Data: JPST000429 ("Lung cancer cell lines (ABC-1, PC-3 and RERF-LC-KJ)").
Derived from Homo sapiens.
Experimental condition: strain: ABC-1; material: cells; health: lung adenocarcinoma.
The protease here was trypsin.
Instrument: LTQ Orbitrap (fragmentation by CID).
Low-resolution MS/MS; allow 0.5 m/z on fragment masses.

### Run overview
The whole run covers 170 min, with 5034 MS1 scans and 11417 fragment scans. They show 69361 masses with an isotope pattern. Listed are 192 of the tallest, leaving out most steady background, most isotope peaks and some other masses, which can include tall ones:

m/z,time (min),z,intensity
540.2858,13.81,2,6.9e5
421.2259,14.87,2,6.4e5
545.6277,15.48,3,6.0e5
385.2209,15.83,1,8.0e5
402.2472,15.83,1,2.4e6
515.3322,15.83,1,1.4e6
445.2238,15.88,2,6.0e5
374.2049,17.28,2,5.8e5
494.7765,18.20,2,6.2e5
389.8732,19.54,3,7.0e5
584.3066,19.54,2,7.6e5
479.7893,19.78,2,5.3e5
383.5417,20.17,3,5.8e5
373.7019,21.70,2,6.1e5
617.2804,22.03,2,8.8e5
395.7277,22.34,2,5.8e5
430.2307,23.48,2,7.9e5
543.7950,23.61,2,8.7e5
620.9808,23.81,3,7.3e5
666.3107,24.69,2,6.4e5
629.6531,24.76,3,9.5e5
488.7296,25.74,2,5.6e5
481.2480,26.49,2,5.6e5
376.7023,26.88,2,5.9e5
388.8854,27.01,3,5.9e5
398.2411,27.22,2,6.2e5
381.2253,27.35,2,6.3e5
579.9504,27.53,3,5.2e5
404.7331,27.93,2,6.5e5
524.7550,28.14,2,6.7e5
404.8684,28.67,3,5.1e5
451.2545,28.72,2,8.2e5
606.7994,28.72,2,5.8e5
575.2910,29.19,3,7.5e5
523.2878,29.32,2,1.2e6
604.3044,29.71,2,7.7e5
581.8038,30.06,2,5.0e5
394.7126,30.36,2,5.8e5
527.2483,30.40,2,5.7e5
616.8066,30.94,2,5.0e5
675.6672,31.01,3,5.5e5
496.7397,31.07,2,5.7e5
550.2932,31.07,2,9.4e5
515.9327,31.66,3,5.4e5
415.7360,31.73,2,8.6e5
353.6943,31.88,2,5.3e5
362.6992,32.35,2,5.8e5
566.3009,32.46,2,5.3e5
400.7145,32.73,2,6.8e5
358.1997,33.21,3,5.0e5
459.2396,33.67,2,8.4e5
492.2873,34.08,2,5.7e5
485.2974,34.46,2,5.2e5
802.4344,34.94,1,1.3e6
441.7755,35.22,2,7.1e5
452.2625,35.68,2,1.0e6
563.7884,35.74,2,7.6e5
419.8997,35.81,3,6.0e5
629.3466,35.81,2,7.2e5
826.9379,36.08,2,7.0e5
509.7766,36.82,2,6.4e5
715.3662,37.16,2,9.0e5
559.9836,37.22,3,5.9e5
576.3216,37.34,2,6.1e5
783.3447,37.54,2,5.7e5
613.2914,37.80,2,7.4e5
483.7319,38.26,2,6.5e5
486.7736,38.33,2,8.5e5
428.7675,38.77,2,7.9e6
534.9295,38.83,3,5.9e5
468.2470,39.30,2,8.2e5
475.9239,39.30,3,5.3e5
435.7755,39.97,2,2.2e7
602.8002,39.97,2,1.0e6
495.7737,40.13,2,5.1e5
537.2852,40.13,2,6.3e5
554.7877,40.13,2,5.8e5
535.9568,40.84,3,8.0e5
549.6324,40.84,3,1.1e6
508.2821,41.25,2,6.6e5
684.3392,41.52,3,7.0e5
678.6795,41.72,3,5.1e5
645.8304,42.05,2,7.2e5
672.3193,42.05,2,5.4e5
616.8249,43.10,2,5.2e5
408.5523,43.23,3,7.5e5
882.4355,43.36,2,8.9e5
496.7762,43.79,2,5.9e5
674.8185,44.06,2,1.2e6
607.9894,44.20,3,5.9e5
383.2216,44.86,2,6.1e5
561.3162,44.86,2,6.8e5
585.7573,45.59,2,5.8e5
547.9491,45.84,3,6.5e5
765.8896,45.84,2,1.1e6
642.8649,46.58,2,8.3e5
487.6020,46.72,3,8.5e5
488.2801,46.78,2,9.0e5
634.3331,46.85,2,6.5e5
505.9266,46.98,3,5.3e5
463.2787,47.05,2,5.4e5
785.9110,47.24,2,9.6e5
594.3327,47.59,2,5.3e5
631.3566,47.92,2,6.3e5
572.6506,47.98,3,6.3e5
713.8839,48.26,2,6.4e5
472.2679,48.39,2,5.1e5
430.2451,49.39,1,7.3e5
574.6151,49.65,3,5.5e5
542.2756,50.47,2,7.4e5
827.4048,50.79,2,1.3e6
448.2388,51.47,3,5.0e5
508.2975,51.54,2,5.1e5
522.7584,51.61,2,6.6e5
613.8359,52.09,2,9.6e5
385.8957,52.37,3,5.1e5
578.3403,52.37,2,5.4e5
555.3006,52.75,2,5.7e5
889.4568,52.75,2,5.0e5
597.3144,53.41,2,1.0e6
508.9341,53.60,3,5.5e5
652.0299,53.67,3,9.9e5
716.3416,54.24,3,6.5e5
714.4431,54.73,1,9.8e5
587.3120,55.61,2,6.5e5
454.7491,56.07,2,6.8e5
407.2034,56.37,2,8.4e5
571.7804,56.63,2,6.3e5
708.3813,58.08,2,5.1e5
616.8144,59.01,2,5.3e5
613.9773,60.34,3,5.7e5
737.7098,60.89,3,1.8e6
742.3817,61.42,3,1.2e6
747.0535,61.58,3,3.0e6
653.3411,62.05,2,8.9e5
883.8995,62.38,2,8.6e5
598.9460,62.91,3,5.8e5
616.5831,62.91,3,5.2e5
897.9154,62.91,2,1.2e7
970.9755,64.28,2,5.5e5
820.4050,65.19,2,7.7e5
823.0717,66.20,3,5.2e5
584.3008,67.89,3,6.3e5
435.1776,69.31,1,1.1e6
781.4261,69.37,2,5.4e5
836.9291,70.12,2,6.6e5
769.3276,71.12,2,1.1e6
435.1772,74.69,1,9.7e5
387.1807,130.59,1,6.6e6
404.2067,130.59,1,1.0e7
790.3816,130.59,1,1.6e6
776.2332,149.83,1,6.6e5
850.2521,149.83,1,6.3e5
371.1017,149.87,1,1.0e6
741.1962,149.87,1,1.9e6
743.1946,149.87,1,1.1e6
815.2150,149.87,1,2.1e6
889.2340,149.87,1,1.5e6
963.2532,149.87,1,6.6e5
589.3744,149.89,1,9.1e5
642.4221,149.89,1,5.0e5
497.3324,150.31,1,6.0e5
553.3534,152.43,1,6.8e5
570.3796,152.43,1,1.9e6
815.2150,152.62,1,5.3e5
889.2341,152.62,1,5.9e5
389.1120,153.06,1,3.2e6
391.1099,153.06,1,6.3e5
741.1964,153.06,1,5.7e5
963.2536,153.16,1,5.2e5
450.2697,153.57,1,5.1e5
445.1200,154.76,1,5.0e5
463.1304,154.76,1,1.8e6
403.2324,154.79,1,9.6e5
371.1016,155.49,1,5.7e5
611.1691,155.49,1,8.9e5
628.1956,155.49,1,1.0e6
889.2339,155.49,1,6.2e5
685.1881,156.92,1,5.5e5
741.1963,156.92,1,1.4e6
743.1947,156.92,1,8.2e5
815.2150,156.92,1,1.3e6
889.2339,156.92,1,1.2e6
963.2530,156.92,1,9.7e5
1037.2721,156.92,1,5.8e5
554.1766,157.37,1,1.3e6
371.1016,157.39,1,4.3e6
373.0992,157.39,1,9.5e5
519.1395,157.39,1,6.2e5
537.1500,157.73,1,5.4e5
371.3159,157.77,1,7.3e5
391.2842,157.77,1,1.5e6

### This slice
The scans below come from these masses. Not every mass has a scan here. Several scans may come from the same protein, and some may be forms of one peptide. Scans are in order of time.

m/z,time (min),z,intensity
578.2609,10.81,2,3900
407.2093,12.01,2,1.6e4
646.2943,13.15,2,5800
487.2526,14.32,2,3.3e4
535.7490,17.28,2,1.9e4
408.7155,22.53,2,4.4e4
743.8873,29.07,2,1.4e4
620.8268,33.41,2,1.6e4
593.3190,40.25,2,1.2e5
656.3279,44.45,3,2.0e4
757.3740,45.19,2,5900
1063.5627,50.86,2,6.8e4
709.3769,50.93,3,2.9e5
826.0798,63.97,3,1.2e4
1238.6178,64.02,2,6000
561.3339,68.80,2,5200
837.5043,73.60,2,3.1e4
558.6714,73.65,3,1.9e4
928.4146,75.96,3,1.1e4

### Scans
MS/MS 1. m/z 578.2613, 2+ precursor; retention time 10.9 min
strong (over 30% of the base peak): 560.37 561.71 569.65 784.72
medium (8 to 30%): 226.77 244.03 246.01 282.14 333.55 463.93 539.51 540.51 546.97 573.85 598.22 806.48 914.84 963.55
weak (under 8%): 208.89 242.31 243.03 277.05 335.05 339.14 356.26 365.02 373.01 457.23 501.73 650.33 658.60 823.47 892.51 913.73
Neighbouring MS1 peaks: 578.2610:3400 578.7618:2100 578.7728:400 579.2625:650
Matched peaks:
- b2, 243.03
- y2, 246.01
- y8²⁺, 457.23
- p-H2O²⁺, 569.65
- y5, 598.22
- y7, 784.72
- b7, 823.47
Hits:
1) NQEADQHSAR [0.95]

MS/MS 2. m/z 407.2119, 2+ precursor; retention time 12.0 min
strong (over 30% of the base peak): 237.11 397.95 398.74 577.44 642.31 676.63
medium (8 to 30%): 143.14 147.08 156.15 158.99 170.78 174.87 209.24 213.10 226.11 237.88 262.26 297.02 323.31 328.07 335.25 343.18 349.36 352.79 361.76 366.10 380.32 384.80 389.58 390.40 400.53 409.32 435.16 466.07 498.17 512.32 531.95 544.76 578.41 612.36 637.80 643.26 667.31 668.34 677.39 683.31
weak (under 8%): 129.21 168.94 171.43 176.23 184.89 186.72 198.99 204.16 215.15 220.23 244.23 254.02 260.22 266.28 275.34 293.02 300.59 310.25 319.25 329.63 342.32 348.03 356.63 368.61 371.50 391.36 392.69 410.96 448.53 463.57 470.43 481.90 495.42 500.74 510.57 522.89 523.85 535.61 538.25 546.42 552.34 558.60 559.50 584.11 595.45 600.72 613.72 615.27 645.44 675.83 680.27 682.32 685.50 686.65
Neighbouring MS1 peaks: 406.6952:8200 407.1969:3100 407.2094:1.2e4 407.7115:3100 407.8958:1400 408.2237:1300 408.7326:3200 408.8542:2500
Matched peaks:
- y1, 147.08
- a2, 209.24
- b2, 237.11
- y2-H2O, 244.23
- y2, 262.26
- b3, 366.10
- p-H2O²⁺, 397.95
- b4-H2O, 435.16
- b5, 552.34
- y5, 577.44
- y5 isotope, 578.41
- b6, 667.31
- b6 isotope, 668.34
- y6, 676.63
Hits:
1) HVESVDK [0.95]

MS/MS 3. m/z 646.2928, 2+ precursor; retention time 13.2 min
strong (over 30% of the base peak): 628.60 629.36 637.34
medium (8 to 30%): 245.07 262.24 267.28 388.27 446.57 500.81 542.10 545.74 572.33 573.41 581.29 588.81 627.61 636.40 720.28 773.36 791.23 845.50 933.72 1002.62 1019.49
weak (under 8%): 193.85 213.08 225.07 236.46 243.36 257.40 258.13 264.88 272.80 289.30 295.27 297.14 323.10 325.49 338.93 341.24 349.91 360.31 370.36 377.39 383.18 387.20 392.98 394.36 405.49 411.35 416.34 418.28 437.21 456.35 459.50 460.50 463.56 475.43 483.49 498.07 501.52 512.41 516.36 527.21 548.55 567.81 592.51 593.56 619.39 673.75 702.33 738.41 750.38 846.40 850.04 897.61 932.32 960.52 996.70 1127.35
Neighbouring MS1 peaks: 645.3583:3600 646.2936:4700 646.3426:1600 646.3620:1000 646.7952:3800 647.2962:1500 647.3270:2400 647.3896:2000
Matched peaks:
- a4 or y2-NH3, 245.07
- y2, 262.24
- b5, 360.31
- y4-NH3, 387.20
- y12²⁺, 545.74
- y6, 572.33
- b8, 619.39
- p-H2O²⁺, 637.34
- b9-H2O, 702.33
- b9, 720.28
- b10-H2O, 773.36
- b10, 791.23
- y9, 845.50
- y9 isotope, 846.40
- y10, 932.32
- y11, 1019.49
Hits:
1) GSGASSGDTAPAADK [0.99]

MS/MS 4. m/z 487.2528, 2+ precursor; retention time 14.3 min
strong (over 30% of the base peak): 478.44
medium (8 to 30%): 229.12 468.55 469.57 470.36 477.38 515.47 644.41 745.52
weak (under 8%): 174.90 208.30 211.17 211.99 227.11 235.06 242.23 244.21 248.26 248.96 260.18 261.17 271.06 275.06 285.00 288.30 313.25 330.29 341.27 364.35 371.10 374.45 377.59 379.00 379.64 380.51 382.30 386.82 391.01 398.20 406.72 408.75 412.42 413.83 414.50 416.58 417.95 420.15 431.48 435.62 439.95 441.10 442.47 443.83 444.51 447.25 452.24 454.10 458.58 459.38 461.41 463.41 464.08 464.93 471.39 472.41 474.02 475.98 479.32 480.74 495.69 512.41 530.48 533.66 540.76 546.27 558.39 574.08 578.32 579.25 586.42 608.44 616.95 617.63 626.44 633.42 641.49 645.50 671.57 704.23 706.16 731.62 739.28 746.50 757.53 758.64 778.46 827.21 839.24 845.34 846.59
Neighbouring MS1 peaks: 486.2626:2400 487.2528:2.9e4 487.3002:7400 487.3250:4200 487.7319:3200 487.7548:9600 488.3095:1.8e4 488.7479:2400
Matched peaks:
- b2-H2O, 211.17
- b2, 229.12
- y4, 444.51
- b4, 459.38
- p-H2O²⁺, 478.44
- y5, 515.47
- b5, 530.48
- y6-H2O, 626.44
- y6, 644.41
- y6 isotope, 645.50
- y7, 745.52
- y7 isotope, 746.50
Hits:
1) NNTEAPVTK [0.99]

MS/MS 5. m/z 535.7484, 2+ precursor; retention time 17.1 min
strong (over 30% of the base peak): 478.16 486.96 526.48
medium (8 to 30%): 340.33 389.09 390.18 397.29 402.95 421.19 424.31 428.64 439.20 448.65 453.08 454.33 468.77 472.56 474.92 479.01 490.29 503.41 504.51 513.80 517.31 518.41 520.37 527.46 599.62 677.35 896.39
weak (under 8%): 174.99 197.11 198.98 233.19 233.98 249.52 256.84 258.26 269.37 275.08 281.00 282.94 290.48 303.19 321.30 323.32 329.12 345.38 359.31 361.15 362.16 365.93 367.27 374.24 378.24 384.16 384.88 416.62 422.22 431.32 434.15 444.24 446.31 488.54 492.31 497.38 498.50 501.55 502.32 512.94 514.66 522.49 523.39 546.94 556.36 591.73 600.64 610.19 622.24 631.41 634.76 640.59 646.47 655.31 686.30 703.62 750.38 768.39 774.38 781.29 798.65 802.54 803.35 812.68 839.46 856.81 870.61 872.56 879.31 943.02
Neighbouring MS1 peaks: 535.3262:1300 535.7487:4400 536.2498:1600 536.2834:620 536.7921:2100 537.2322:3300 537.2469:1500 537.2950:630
Matched peaks:
- b4-H2O, 367.27
- y4, 431.32
- b5-H2O, 454.33
- b5, 472.56
- p-H2O²⁺, 526.48
- y6, 599.62
- y6 isotope, 600.64
- b7, 640.59
- b8, 768.39
- b9, 839.46
Hits:
1) [Gln->pyro-Glu]-QGSESPAQAGR [0.95]

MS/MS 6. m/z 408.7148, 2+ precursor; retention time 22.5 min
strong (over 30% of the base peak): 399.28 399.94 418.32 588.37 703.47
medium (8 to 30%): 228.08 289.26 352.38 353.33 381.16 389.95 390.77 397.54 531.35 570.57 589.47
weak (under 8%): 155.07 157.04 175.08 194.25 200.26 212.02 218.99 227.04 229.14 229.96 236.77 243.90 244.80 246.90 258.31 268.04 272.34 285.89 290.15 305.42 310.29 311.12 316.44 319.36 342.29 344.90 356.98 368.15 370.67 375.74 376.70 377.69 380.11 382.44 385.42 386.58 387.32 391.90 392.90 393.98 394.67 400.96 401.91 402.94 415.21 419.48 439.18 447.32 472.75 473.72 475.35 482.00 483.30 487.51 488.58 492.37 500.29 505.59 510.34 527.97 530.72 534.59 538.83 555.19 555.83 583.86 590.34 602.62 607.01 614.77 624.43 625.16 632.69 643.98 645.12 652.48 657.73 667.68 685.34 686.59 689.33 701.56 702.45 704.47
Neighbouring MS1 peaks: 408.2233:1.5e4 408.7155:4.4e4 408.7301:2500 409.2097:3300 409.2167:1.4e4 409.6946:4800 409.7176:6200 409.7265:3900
Matched peaks:
- y2, 289.26
- y6²⁺, 352.38
- b4, 399.28
- p-H2O²⁺, 399.94
- y3, 418.32
- y3 isotope, 419.48
- b5-H2O, 510.34
- y4, 531.35
- y5, 588.37
- y5 isotope, 589.47
- y6, 703.47
- y6 isotope, 704.47
Hits:
1) LN[Deamidated]GLENR [0.99]

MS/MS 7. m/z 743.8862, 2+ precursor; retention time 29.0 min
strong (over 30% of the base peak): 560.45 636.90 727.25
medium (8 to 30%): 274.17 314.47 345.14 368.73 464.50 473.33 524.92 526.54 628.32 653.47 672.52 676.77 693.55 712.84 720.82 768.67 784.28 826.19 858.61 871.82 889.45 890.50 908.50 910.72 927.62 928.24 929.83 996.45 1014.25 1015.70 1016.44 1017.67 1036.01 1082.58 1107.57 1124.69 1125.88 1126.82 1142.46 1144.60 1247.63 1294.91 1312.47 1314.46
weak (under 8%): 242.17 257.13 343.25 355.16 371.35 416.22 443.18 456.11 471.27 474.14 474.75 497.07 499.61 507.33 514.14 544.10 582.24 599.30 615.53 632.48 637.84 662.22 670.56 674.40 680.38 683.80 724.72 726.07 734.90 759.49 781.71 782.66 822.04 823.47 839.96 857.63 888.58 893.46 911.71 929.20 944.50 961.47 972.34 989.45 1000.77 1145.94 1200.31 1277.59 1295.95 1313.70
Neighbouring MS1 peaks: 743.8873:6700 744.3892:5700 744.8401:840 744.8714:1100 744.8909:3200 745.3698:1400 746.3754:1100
Matched peaks:
- b3, 343.25
- y3, 345.14
- a4, 443.18
- b4, 471.27
- y4, 473.33
- y4 isotope, 474.14
- y5, 560.45
- b5-NH3, 582.24
- b5, 599.30
- y11²⁺, 636.90
- y12²⁺, 693.55
- y7, 759.49
- y8, 888.58
- b8, 927.62
- b9-H2O, 996.45
- y9, 1016.44
- b10-H2O, 1124.69
- b10, 1142.46
- y10, 1144.60
Hits:
1) TLQQQEQASQGLR [0.99]

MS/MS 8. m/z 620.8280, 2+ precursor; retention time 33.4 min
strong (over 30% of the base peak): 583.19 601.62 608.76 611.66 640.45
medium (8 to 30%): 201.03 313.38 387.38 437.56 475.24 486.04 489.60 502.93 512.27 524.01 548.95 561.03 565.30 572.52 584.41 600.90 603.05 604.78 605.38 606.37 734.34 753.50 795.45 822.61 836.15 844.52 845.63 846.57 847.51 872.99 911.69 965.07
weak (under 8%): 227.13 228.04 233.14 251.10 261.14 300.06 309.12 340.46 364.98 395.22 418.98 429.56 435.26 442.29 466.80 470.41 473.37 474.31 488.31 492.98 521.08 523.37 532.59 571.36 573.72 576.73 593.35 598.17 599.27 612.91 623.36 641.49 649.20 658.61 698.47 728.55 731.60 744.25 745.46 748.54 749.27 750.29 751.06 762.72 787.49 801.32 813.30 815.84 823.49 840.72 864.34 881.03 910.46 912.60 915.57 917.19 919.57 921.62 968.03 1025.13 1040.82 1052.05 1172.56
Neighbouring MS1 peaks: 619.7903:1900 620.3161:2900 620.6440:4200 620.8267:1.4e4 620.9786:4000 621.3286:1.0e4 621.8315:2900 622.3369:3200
Matched peaks:
- b2, 201.03
- b5-H2O, 470.41
- b5, 488.31
- b6-H2O, 583.19
- b6, 601.62
- p-H2O²⁺, 611.66
- y6-NH3, 623.36
- y6, 640.45
- y6 isotope, 641.49
- b7, 698.47
- y7, 753.50
- b8, 795.45
- y8-H2O, 822.61
- b9, 910.46
- y9, 911.69
- y9 isotope, 912.60
Hits:
1) TVEASLPPDPSK [0.99]

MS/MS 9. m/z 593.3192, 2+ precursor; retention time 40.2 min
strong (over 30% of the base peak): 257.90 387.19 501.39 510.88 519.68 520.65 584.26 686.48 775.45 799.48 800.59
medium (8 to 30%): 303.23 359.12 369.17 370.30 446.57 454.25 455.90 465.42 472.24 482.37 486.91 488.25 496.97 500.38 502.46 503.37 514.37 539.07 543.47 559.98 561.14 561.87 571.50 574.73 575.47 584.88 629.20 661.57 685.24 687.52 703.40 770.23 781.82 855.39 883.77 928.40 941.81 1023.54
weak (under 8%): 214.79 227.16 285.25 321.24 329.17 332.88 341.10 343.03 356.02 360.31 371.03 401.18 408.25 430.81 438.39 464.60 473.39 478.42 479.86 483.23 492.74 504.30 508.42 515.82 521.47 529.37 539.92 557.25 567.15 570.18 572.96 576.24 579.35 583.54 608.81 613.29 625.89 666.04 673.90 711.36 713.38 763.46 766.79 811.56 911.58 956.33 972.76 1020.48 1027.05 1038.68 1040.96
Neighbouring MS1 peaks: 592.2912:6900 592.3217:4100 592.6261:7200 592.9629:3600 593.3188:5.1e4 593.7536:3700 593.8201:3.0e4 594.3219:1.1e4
Matched peaks:
- b3, 257.90
- y2-H2O, 285.25
- y2, 303.23
- a4, 359.12
- b4-H2O, 369.17
- b4, 387.19
- b5, 488.25
- p-H2O²⁺, 584.26
- y7, 799.48
- y8, 928.40
Hits:
1) GAEETLGPQKR [0.45]
2) GAEELTGPQKR [0.15]
Two adjacent residues could be the other way round.

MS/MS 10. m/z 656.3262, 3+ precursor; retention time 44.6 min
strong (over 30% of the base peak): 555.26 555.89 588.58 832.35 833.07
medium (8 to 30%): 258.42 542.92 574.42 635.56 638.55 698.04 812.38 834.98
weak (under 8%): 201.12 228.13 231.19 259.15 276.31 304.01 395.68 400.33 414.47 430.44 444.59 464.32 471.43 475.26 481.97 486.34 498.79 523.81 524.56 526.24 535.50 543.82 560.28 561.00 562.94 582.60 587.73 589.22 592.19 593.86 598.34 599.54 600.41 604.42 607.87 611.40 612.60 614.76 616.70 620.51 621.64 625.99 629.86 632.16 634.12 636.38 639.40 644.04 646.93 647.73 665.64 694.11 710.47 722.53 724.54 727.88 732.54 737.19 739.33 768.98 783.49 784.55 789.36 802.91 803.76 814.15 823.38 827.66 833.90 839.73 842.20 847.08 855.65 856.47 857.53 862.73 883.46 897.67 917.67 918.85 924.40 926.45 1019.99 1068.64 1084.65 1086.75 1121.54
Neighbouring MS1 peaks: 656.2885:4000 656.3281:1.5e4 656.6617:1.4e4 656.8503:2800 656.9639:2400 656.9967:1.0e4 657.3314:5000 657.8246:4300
Matched peaks: none
Hits: unknown

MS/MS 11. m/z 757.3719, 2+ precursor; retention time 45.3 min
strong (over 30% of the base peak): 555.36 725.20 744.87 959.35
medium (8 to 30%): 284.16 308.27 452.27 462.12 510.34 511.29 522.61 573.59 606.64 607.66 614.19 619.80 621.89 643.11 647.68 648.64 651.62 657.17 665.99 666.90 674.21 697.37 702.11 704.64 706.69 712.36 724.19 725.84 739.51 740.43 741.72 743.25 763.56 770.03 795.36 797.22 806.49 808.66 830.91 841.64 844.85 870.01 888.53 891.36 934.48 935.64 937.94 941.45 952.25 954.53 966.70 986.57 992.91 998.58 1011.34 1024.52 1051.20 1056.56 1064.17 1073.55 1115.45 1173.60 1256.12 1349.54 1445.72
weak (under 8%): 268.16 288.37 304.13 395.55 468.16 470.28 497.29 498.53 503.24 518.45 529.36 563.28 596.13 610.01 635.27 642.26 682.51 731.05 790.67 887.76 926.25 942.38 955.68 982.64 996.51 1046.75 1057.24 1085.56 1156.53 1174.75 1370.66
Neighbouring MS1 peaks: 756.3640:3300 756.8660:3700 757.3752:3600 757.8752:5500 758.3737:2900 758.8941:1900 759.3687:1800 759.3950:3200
Matched peaks:
- b4, 503.24
- y5, 555.36
- y7, 770.03
- b9, 959.35
- y10, 1011.34
Hits:
1) MEELGLASQPPEGR [0.99]

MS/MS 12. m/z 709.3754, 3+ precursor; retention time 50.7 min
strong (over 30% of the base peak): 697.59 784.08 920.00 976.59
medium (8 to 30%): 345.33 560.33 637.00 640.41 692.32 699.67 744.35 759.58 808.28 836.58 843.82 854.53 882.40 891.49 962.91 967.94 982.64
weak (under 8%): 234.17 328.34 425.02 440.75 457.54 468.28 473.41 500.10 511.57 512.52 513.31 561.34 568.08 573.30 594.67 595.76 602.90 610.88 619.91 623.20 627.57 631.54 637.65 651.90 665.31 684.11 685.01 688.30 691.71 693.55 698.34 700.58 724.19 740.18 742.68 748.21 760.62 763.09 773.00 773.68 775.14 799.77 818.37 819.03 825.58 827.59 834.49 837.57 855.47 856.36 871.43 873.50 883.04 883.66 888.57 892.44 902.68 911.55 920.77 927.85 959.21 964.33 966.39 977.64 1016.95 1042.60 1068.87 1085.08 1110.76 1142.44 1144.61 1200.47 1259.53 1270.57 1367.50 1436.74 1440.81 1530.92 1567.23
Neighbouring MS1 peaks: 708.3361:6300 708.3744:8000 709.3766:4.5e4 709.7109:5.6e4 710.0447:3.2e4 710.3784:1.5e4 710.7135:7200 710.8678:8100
Relative to scan 7, this peptide measures about 639.35 Da heavier. Recurring here: that scan's y3, y4, y5, y7, y8, y10 and y11²⁺. Moved by the same mass: scan 7's b3 to 982.64 (b9 here), b4 to 1110.76 (b10 here).
Matched peaks:
- y3, 345.33
- y4, 473.41
- b5, 512.52
- y5, 560.33
- y5 isotope, 561.34
- b11²⁺, 619.91
- y6, 631.54
- y11²⁺, 637.00
- b6, 640.41
- y13²⁺, 744.35
- y7, 759.58
- y7 isotope, 760.62
- b14²⁺, 784.08
- y14²⁺, 808.28
- b15²⁺, 827.59
- b8-H2O, 836.58
- y15²⁺, 843.82
- b8, 854.53
- b8 isotope, 855.47
- b16-H2O²⁺, 882.40
- y8, 888.57
- b16²⁺, 891.49
- b17²⁺, 920.00
- b18-H2O²⁺ or b18-NH3²⁺, 967.94
- b18²⁺, 976.59
- b9, 982.64
- b10, 1110.76
- y10, 1144.61
Hits:
1) QAQLAQTLQQQEQASQGLR [0.99]

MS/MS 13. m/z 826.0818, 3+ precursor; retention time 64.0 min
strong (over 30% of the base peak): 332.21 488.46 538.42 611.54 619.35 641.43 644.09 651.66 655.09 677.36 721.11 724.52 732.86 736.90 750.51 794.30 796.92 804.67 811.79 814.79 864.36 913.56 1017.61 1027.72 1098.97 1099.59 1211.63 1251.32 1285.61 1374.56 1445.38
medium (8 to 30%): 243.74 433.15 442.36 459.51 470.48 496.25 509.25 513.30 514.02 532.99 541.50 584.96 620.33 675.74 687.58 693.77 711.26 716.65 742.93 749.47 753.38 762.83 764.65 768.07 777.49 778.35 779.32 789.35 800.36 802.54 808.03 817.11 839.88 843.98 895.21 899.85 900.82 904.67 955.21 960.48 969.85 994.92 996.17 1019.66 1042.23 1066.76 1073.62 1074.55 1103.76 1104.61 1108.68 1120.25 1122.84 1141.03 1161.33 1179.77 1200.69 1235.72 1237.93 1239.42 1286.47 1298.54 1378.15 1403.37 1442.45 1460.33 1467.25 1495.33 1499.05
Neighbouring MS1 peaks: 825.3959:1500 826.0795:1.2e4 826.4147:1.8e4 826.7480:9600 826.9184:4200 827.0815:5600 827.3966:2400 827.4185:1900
Matched peaks:
- y3, 332.21
- y5, 488.46
- b12-H2O²⁺, 611.54
- y12²⁺ or b5-H2O, 619.35
- y6, 651.66
- y13²⁺, 655.09
- y7, 750.51
- b17²⁺, 864.36
- b18-H2O²⁺, 904.67
- b18²⁺, 913.56
- b19²⁺, 994.92
- y10, 1017.61
- b22-H2O²⁺, 1099.59
- b22²⁺, 1108.68
Hits:
1) YVNYPNSGSVSAYGPGLVYGVANK [0.90]

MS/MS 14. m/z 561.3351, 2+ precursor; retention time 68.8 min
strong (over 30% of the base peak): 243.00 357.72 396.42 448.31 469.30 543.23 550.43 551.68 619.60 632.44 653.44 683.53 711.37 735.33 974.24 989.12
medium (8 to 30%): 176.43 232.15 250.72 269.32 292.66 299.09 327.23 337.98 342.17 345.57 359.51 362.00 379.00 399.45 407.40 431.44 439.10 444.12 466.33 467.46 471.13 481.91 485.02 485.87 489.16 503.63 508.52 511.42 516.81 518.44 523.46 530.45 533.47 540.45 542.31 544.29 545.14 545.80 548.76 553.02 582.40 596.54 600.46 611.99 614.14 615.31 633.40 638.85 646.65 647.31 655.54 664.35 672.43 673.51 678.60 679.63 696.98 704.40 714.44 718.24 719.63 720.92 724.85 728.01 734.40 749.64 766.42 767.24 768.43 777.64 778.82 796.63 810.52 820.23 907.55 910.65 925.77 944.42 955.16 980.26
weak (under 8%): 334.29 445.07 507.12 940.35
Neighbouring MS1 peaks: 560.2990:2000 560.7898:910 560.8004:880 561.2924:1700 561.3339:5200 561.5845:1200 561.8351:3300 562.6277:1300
Matched peaks:
- b2, 243.00
- y2, 269.32
- y4, 439.10
- b4, 469.30
- y5, 540.45
- b5, 582.40
- y6, 653.44
- b6, 683.53
- y7, 766.42
- b7, 796.63
Hits:
1) KNILLTIGSY [0.99]

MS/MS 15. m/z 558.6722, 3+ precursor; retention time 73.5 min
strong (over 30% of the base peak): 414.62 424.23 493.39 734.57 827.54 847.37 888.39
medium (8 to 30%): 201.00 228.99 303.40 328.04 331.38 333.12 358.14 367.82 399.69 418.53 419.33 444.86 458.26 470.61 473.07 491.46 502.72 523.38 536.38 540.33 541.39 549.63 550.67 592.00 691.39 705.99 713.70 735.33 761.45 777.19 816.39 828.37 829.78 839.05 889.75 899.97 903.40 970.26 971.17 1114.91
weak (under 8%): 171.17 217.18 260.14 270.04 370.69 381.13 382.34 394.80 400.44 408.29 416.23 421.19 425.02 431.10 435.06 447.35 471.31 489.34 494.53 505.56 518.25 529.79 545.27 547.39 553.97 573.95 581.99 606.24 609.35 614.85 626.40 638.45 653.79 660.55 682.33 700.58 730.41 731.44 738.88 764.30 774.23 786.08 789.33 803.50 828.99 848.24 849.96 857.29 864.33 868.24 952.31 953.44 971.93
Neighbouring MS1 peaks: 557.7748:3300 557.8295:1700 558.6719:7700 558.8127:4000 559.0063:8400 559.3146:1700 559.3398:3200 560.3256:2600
Matched peaks:
- y3 or b4-H2O, 333.12
- b8²⁺, 367.82
- y8²⁺, 414.62
- b9²⁺, 424.23
- y4, 447.35
- b10²⁺, 473.07
- b6, 493.39
- b6 isotope, 494.53
- b15-H2O²⁺, 705.99
- b8, 734.57
- y8, 827.54
- y8 isotope, 828.37
- b9, 847.37
- b9 isotope, 848.24
- b12, 1114.91
Hits:
1) PVGPAALQLPVALNSVK [0.99]

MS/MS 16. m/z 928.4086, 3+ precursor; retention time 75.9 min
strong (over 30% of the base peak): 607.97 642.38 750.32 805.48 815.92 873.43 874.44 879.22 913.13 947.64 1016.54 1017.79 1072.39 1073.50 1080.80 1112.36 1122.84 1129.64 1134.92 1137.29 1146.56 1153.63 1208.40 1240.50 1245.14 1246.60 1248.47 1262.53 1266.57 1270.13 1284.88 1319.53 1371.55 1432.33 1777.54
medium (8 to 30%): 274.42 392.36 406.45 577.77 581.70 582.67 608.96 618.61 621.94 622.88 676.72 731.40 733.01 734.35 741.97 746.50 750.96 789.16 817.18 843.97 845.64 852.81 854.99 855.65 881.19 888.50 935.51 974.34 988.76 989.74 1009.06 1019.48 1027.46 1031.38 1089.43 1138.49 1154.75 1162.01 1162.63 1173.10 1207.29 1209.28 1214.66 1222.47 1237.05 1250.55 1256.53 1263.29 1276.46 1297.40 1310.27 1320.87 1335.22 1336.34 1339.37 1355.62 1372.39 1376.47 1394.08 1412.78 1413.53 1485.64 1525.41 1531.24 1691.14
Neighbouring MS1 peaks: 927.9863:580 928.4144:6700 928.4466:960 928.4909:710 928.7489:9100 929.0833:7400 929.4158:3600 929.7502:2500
Matched peaks:
- y6-H2O, 731.40
- b6-NH3, 734.35
- b13²⁺, 750.32
- b14²⁺, 815.92
- y14²⁺, 852.81
- y18²⁺, 1080.80
- b19-H2O²⁺, 1129.64
- y9, 1153.63
- y9 isotope, 1154.75
- b10, 1208.40
- b10 isotope, 1209.28
- b21²⁺, 1262.53
- y10, 1284.88
- b22²⁺, 1319.53
- y11, 1355.62
- b11, 1371.55
- b11 isotope, 1372.39
- y12, 1412.78
- b15, 1777.54
Hits:
1) YEDSQQEEAQYGAMFQEQLM[Oxidation]TLK [0.90]

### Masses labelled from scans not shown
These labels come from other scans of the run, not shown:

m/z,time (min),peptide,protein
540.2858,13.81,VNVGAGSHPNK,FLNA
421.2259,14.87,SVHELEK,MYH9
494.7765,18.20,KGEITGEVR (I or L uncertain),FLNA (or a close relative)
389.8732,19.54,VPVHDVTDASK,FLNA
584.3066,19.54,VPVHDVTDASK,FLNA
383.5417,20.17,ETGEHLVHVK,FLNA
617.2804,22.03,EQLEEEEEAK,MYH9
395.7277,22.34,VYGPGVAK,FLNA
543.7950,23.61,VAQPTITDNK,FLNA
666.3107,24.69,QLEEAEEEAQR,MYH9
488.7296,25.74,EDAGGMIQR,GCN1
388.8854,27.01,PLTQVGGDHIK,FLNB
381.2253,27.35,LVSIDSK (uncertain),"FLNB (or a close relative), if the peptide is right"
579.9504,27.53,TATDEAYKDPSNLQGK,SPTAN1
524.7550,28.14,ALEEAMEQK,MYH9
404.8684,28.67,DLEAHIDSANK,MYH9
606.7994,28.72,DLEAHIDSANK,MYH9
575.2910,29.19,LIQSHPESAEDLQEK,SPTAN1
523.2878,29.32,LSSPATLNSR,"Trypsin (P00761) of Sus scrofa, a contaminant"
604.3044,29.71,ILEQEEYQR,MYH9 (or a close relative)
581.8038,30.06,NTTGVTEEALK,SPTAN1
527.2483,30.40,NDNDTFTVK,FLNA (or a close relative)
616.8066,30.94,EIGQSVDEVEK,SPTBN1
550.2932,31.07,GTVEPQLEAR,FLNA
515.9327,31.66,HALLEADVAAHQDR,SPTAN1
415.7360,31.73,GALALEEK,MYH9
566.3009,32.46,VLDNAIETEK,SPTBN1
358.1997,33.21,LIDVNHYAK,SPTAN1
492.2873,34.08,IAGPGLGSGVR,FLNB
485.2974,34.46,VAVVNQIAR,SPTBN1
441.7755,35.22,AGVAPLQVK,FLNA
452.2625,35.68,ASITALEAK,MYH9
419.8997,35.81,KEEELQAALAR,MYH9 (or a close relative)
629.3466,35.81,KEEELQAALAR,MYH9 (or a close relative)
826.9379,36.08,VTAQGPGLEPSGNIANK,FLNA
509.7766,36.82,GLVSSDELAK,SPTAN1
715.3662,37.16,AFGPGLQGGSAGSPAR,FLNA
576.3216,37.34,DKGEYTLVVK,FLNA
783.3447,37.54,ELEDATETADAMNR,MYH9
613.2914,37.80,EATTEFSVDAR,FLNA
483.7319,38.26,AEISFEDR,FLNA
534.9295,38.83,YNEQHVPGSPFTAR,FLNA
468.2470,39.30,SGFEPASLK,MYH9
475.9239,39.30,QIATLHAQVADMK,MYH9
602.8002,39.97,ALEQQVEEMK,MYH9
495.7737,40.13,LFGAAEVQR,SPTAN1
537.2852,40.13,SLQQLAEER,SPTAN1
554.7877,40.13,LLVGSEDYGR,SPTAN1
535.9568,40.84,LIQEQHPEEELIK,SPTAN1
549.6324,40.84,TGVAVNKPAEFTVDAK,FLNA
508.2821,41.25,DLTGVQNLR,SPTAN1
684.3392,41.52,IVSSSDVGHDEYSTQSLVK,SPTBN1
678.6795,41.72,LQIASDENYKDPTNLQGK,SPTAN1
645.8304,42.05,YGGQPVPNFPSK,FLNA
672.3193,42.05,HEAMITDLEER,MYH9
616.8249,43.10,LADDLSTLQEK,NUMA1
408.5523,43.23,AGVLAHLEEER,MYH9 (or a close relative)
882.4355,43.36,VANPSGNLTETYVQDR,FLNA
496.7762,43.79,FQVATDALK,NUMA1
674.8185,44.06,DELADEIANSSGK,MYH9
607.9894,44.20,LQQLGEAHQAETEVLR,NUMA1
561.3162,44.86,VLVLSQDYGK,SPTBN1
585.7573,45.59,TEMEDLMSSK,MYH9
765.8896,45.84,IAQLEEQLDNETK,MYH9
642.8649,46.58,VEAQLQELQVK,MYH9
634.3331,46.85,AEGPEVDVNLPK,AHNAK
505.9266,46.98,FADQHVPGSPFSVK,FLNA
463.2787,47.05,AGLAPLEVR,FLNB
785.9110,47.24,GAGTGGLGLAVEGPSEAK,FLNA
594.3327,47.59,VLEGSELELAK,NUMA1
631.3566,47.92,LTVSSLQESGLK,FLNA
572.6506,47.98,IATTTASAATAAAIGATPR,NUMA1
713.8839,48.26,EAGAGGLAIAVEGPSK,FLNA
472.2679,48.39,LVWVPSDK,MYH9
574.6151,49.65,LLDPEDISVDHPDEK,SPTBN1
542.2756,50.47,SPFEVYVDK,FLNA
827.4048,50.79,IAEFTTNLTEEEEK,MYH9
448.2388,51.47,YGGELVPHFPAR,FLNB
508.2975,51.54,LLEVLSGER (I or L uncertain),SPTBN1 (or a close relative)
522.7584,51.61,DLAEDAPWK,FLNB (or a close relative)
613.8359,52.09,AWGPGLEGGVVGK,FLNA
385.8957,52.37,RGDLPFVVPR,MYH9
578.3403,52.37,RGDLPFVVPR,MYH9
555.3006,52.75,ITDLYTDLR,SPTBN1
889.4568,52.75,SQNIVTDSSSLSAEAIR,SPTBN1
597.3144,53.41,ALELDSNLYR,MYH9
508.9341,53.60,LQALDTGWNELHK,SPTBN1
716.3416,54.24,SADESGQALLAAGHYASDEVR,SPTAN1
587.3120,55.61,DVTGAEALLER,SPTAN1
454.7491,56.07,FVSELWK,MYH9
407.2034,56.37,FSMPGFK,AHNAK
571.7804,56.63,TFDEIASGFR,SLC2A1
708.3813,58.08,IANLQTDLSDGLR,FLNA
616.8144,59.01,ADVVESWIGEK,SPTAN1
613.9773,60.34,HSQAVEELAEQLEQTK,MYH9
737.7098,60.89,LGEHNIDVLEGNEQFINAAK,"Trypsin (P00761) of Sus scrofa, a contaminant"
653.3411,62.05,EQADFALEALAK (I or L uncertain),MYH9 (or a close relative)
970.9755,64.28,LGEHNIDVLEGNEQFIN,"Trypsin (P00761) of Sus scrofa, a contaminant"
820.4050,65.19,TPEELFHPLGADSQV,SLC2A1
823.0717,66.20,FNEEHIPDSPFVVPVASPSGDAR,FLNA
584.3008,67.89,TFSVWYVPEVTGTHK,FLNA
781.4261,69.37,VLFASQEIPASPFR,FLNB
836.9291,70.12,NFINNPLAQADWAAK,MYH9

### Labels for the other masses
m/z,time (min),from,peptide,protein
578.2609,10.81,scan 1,NQEADQHSAR,ARFGEF3
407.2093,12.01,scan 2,HVESVDK,SCRIB
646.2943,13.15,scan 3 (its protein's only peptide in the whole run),GSGASSGDTAPAADK,ALG9 (rests on one peptide)
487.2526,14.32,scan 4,NNTEAPVTK,a variant or close relative of SLC34A2
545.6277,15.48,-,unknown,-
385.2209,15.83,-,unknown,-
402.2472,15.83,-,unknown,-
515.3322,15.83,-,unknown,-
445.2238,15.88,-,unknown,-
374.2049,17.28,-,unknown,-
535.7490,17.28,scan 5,[Gln->pyro-Glu]-QGSESPAQAGR,EVPL
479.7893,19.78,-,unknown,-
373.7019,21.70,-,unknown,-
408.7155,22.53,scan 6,LN[Deamidated]GLENR,FLNB
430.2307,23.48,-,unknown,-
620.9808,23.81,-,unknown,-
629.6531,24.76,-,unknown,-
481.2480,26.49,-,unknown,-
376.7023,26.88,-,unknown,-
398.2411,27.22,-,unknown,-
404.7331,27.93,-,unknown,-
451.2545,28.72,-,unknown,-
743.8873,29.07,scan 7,TLQQQEQASQGLR,NUMA1
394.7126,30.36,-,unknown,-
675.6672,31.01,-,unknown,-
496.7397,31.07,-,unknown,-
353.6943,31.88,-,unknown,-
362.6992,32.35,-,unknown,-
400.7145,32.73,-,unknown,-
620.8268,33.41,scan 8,TVEASLPPDPSK,FLNB
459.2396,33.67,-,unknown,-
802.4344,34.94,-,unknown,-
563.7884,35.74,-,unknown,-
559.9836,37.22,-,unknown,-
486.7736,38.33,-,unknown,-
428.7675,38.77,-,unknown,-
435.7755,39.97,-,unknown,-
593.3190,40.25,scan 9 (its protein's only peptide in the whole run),GAEETLGPQKR (only a guess),"PYHIN1, if the peptide is right (rests on one peptide)"
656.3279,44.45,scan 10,unknown,-
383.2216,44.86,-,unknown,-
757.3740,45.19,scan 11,MEELGLASQPPEGR,RAI1
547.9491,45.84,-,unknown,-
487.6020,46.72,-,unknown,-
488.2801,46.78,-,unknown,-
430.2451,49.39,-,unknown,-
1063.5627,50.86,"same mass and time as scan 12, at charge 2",QAQLAQTLQQQEQASQGLR,NUMA1
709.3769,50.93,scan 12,QAQLAQTLQQQEQASQGLR,NUMA1
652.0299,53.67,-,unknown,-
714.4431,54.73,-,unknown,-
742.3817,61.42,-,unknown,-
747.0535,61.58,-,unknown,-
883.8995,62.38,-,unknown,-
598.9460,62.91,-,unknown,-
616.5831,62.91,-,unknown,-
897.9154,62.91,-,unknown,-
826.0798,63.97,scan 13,YVNYPNSGSVSAYGPGLVYGVANK,FLNB
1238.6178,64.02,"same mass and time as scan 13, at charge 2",YVNYPNSGSVSAYGPGLVYGVANK,FLNB
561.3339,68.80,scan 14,KNILLTIGSY,CAD
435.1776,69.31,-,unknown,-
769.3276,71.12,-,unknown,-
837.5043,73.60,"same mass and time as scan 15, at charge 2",PVGPAALQLPVALNSVK,EVPL
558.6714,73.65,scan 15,PVGPAALQLPVALNSVK,EVPL
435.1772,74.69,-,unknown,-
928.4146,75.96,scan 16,YEDSQQEEAQYGAMFQEQLM[Oxidation]TLK,NUMA1
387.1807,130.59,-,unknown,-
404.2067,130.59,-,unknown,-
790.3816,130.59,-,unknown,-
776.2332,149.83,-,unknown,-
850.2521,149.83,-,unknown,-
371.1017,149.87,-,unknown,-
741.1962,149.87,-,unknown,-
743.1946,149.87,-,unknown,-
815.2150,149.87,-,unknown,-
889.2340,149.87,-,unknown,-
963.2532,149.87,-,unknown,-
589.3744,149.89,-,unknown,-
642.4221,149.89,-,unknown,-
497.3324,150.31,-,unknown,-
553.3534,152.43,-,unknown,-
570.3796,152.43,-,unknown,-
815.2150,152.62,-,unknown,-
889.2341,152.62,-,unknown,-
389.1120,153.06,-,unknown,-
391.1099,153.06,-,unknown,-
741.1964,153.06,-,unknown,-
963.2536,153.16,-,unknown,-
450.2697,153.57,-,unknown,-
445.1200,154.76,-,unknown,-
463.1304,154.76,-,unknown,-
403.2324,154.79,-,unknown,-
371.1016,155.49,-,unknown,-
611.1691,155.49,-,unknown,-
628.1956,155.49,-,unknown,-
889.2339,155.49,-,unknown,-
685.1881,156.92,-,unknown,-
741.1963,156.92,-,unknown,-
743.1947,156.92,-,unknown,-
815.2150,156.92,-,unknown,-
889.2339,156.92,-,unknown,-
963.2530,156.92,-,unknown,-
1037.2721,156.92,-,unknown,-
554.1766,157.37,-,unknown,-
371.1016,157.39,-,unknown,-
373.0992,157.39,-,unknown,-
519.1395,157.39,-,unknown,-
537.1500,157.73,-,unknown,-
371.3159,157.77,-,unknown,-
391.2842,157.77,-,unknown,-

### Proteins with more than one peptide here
- Scans 5 and 15: 2 peptides of Envoplakin (EVPL, Q92817). These scans cover residues 598-614 and 902-912 of its 2033 residues.
- Scans 6, 8 and 13: 3 peptides of Filamin-B (FLNB, O75369). These scans cover residues 949-955, 1031-1042 and 1815-1838 of its 2602 residues.
- Scans 7, 12 and 16: 3 peptides of Nuclear mitotic apparatus protein 1 (NUMA1, Q14980). These scans cover residues 532-550 and 817-839 of its 2115 residues.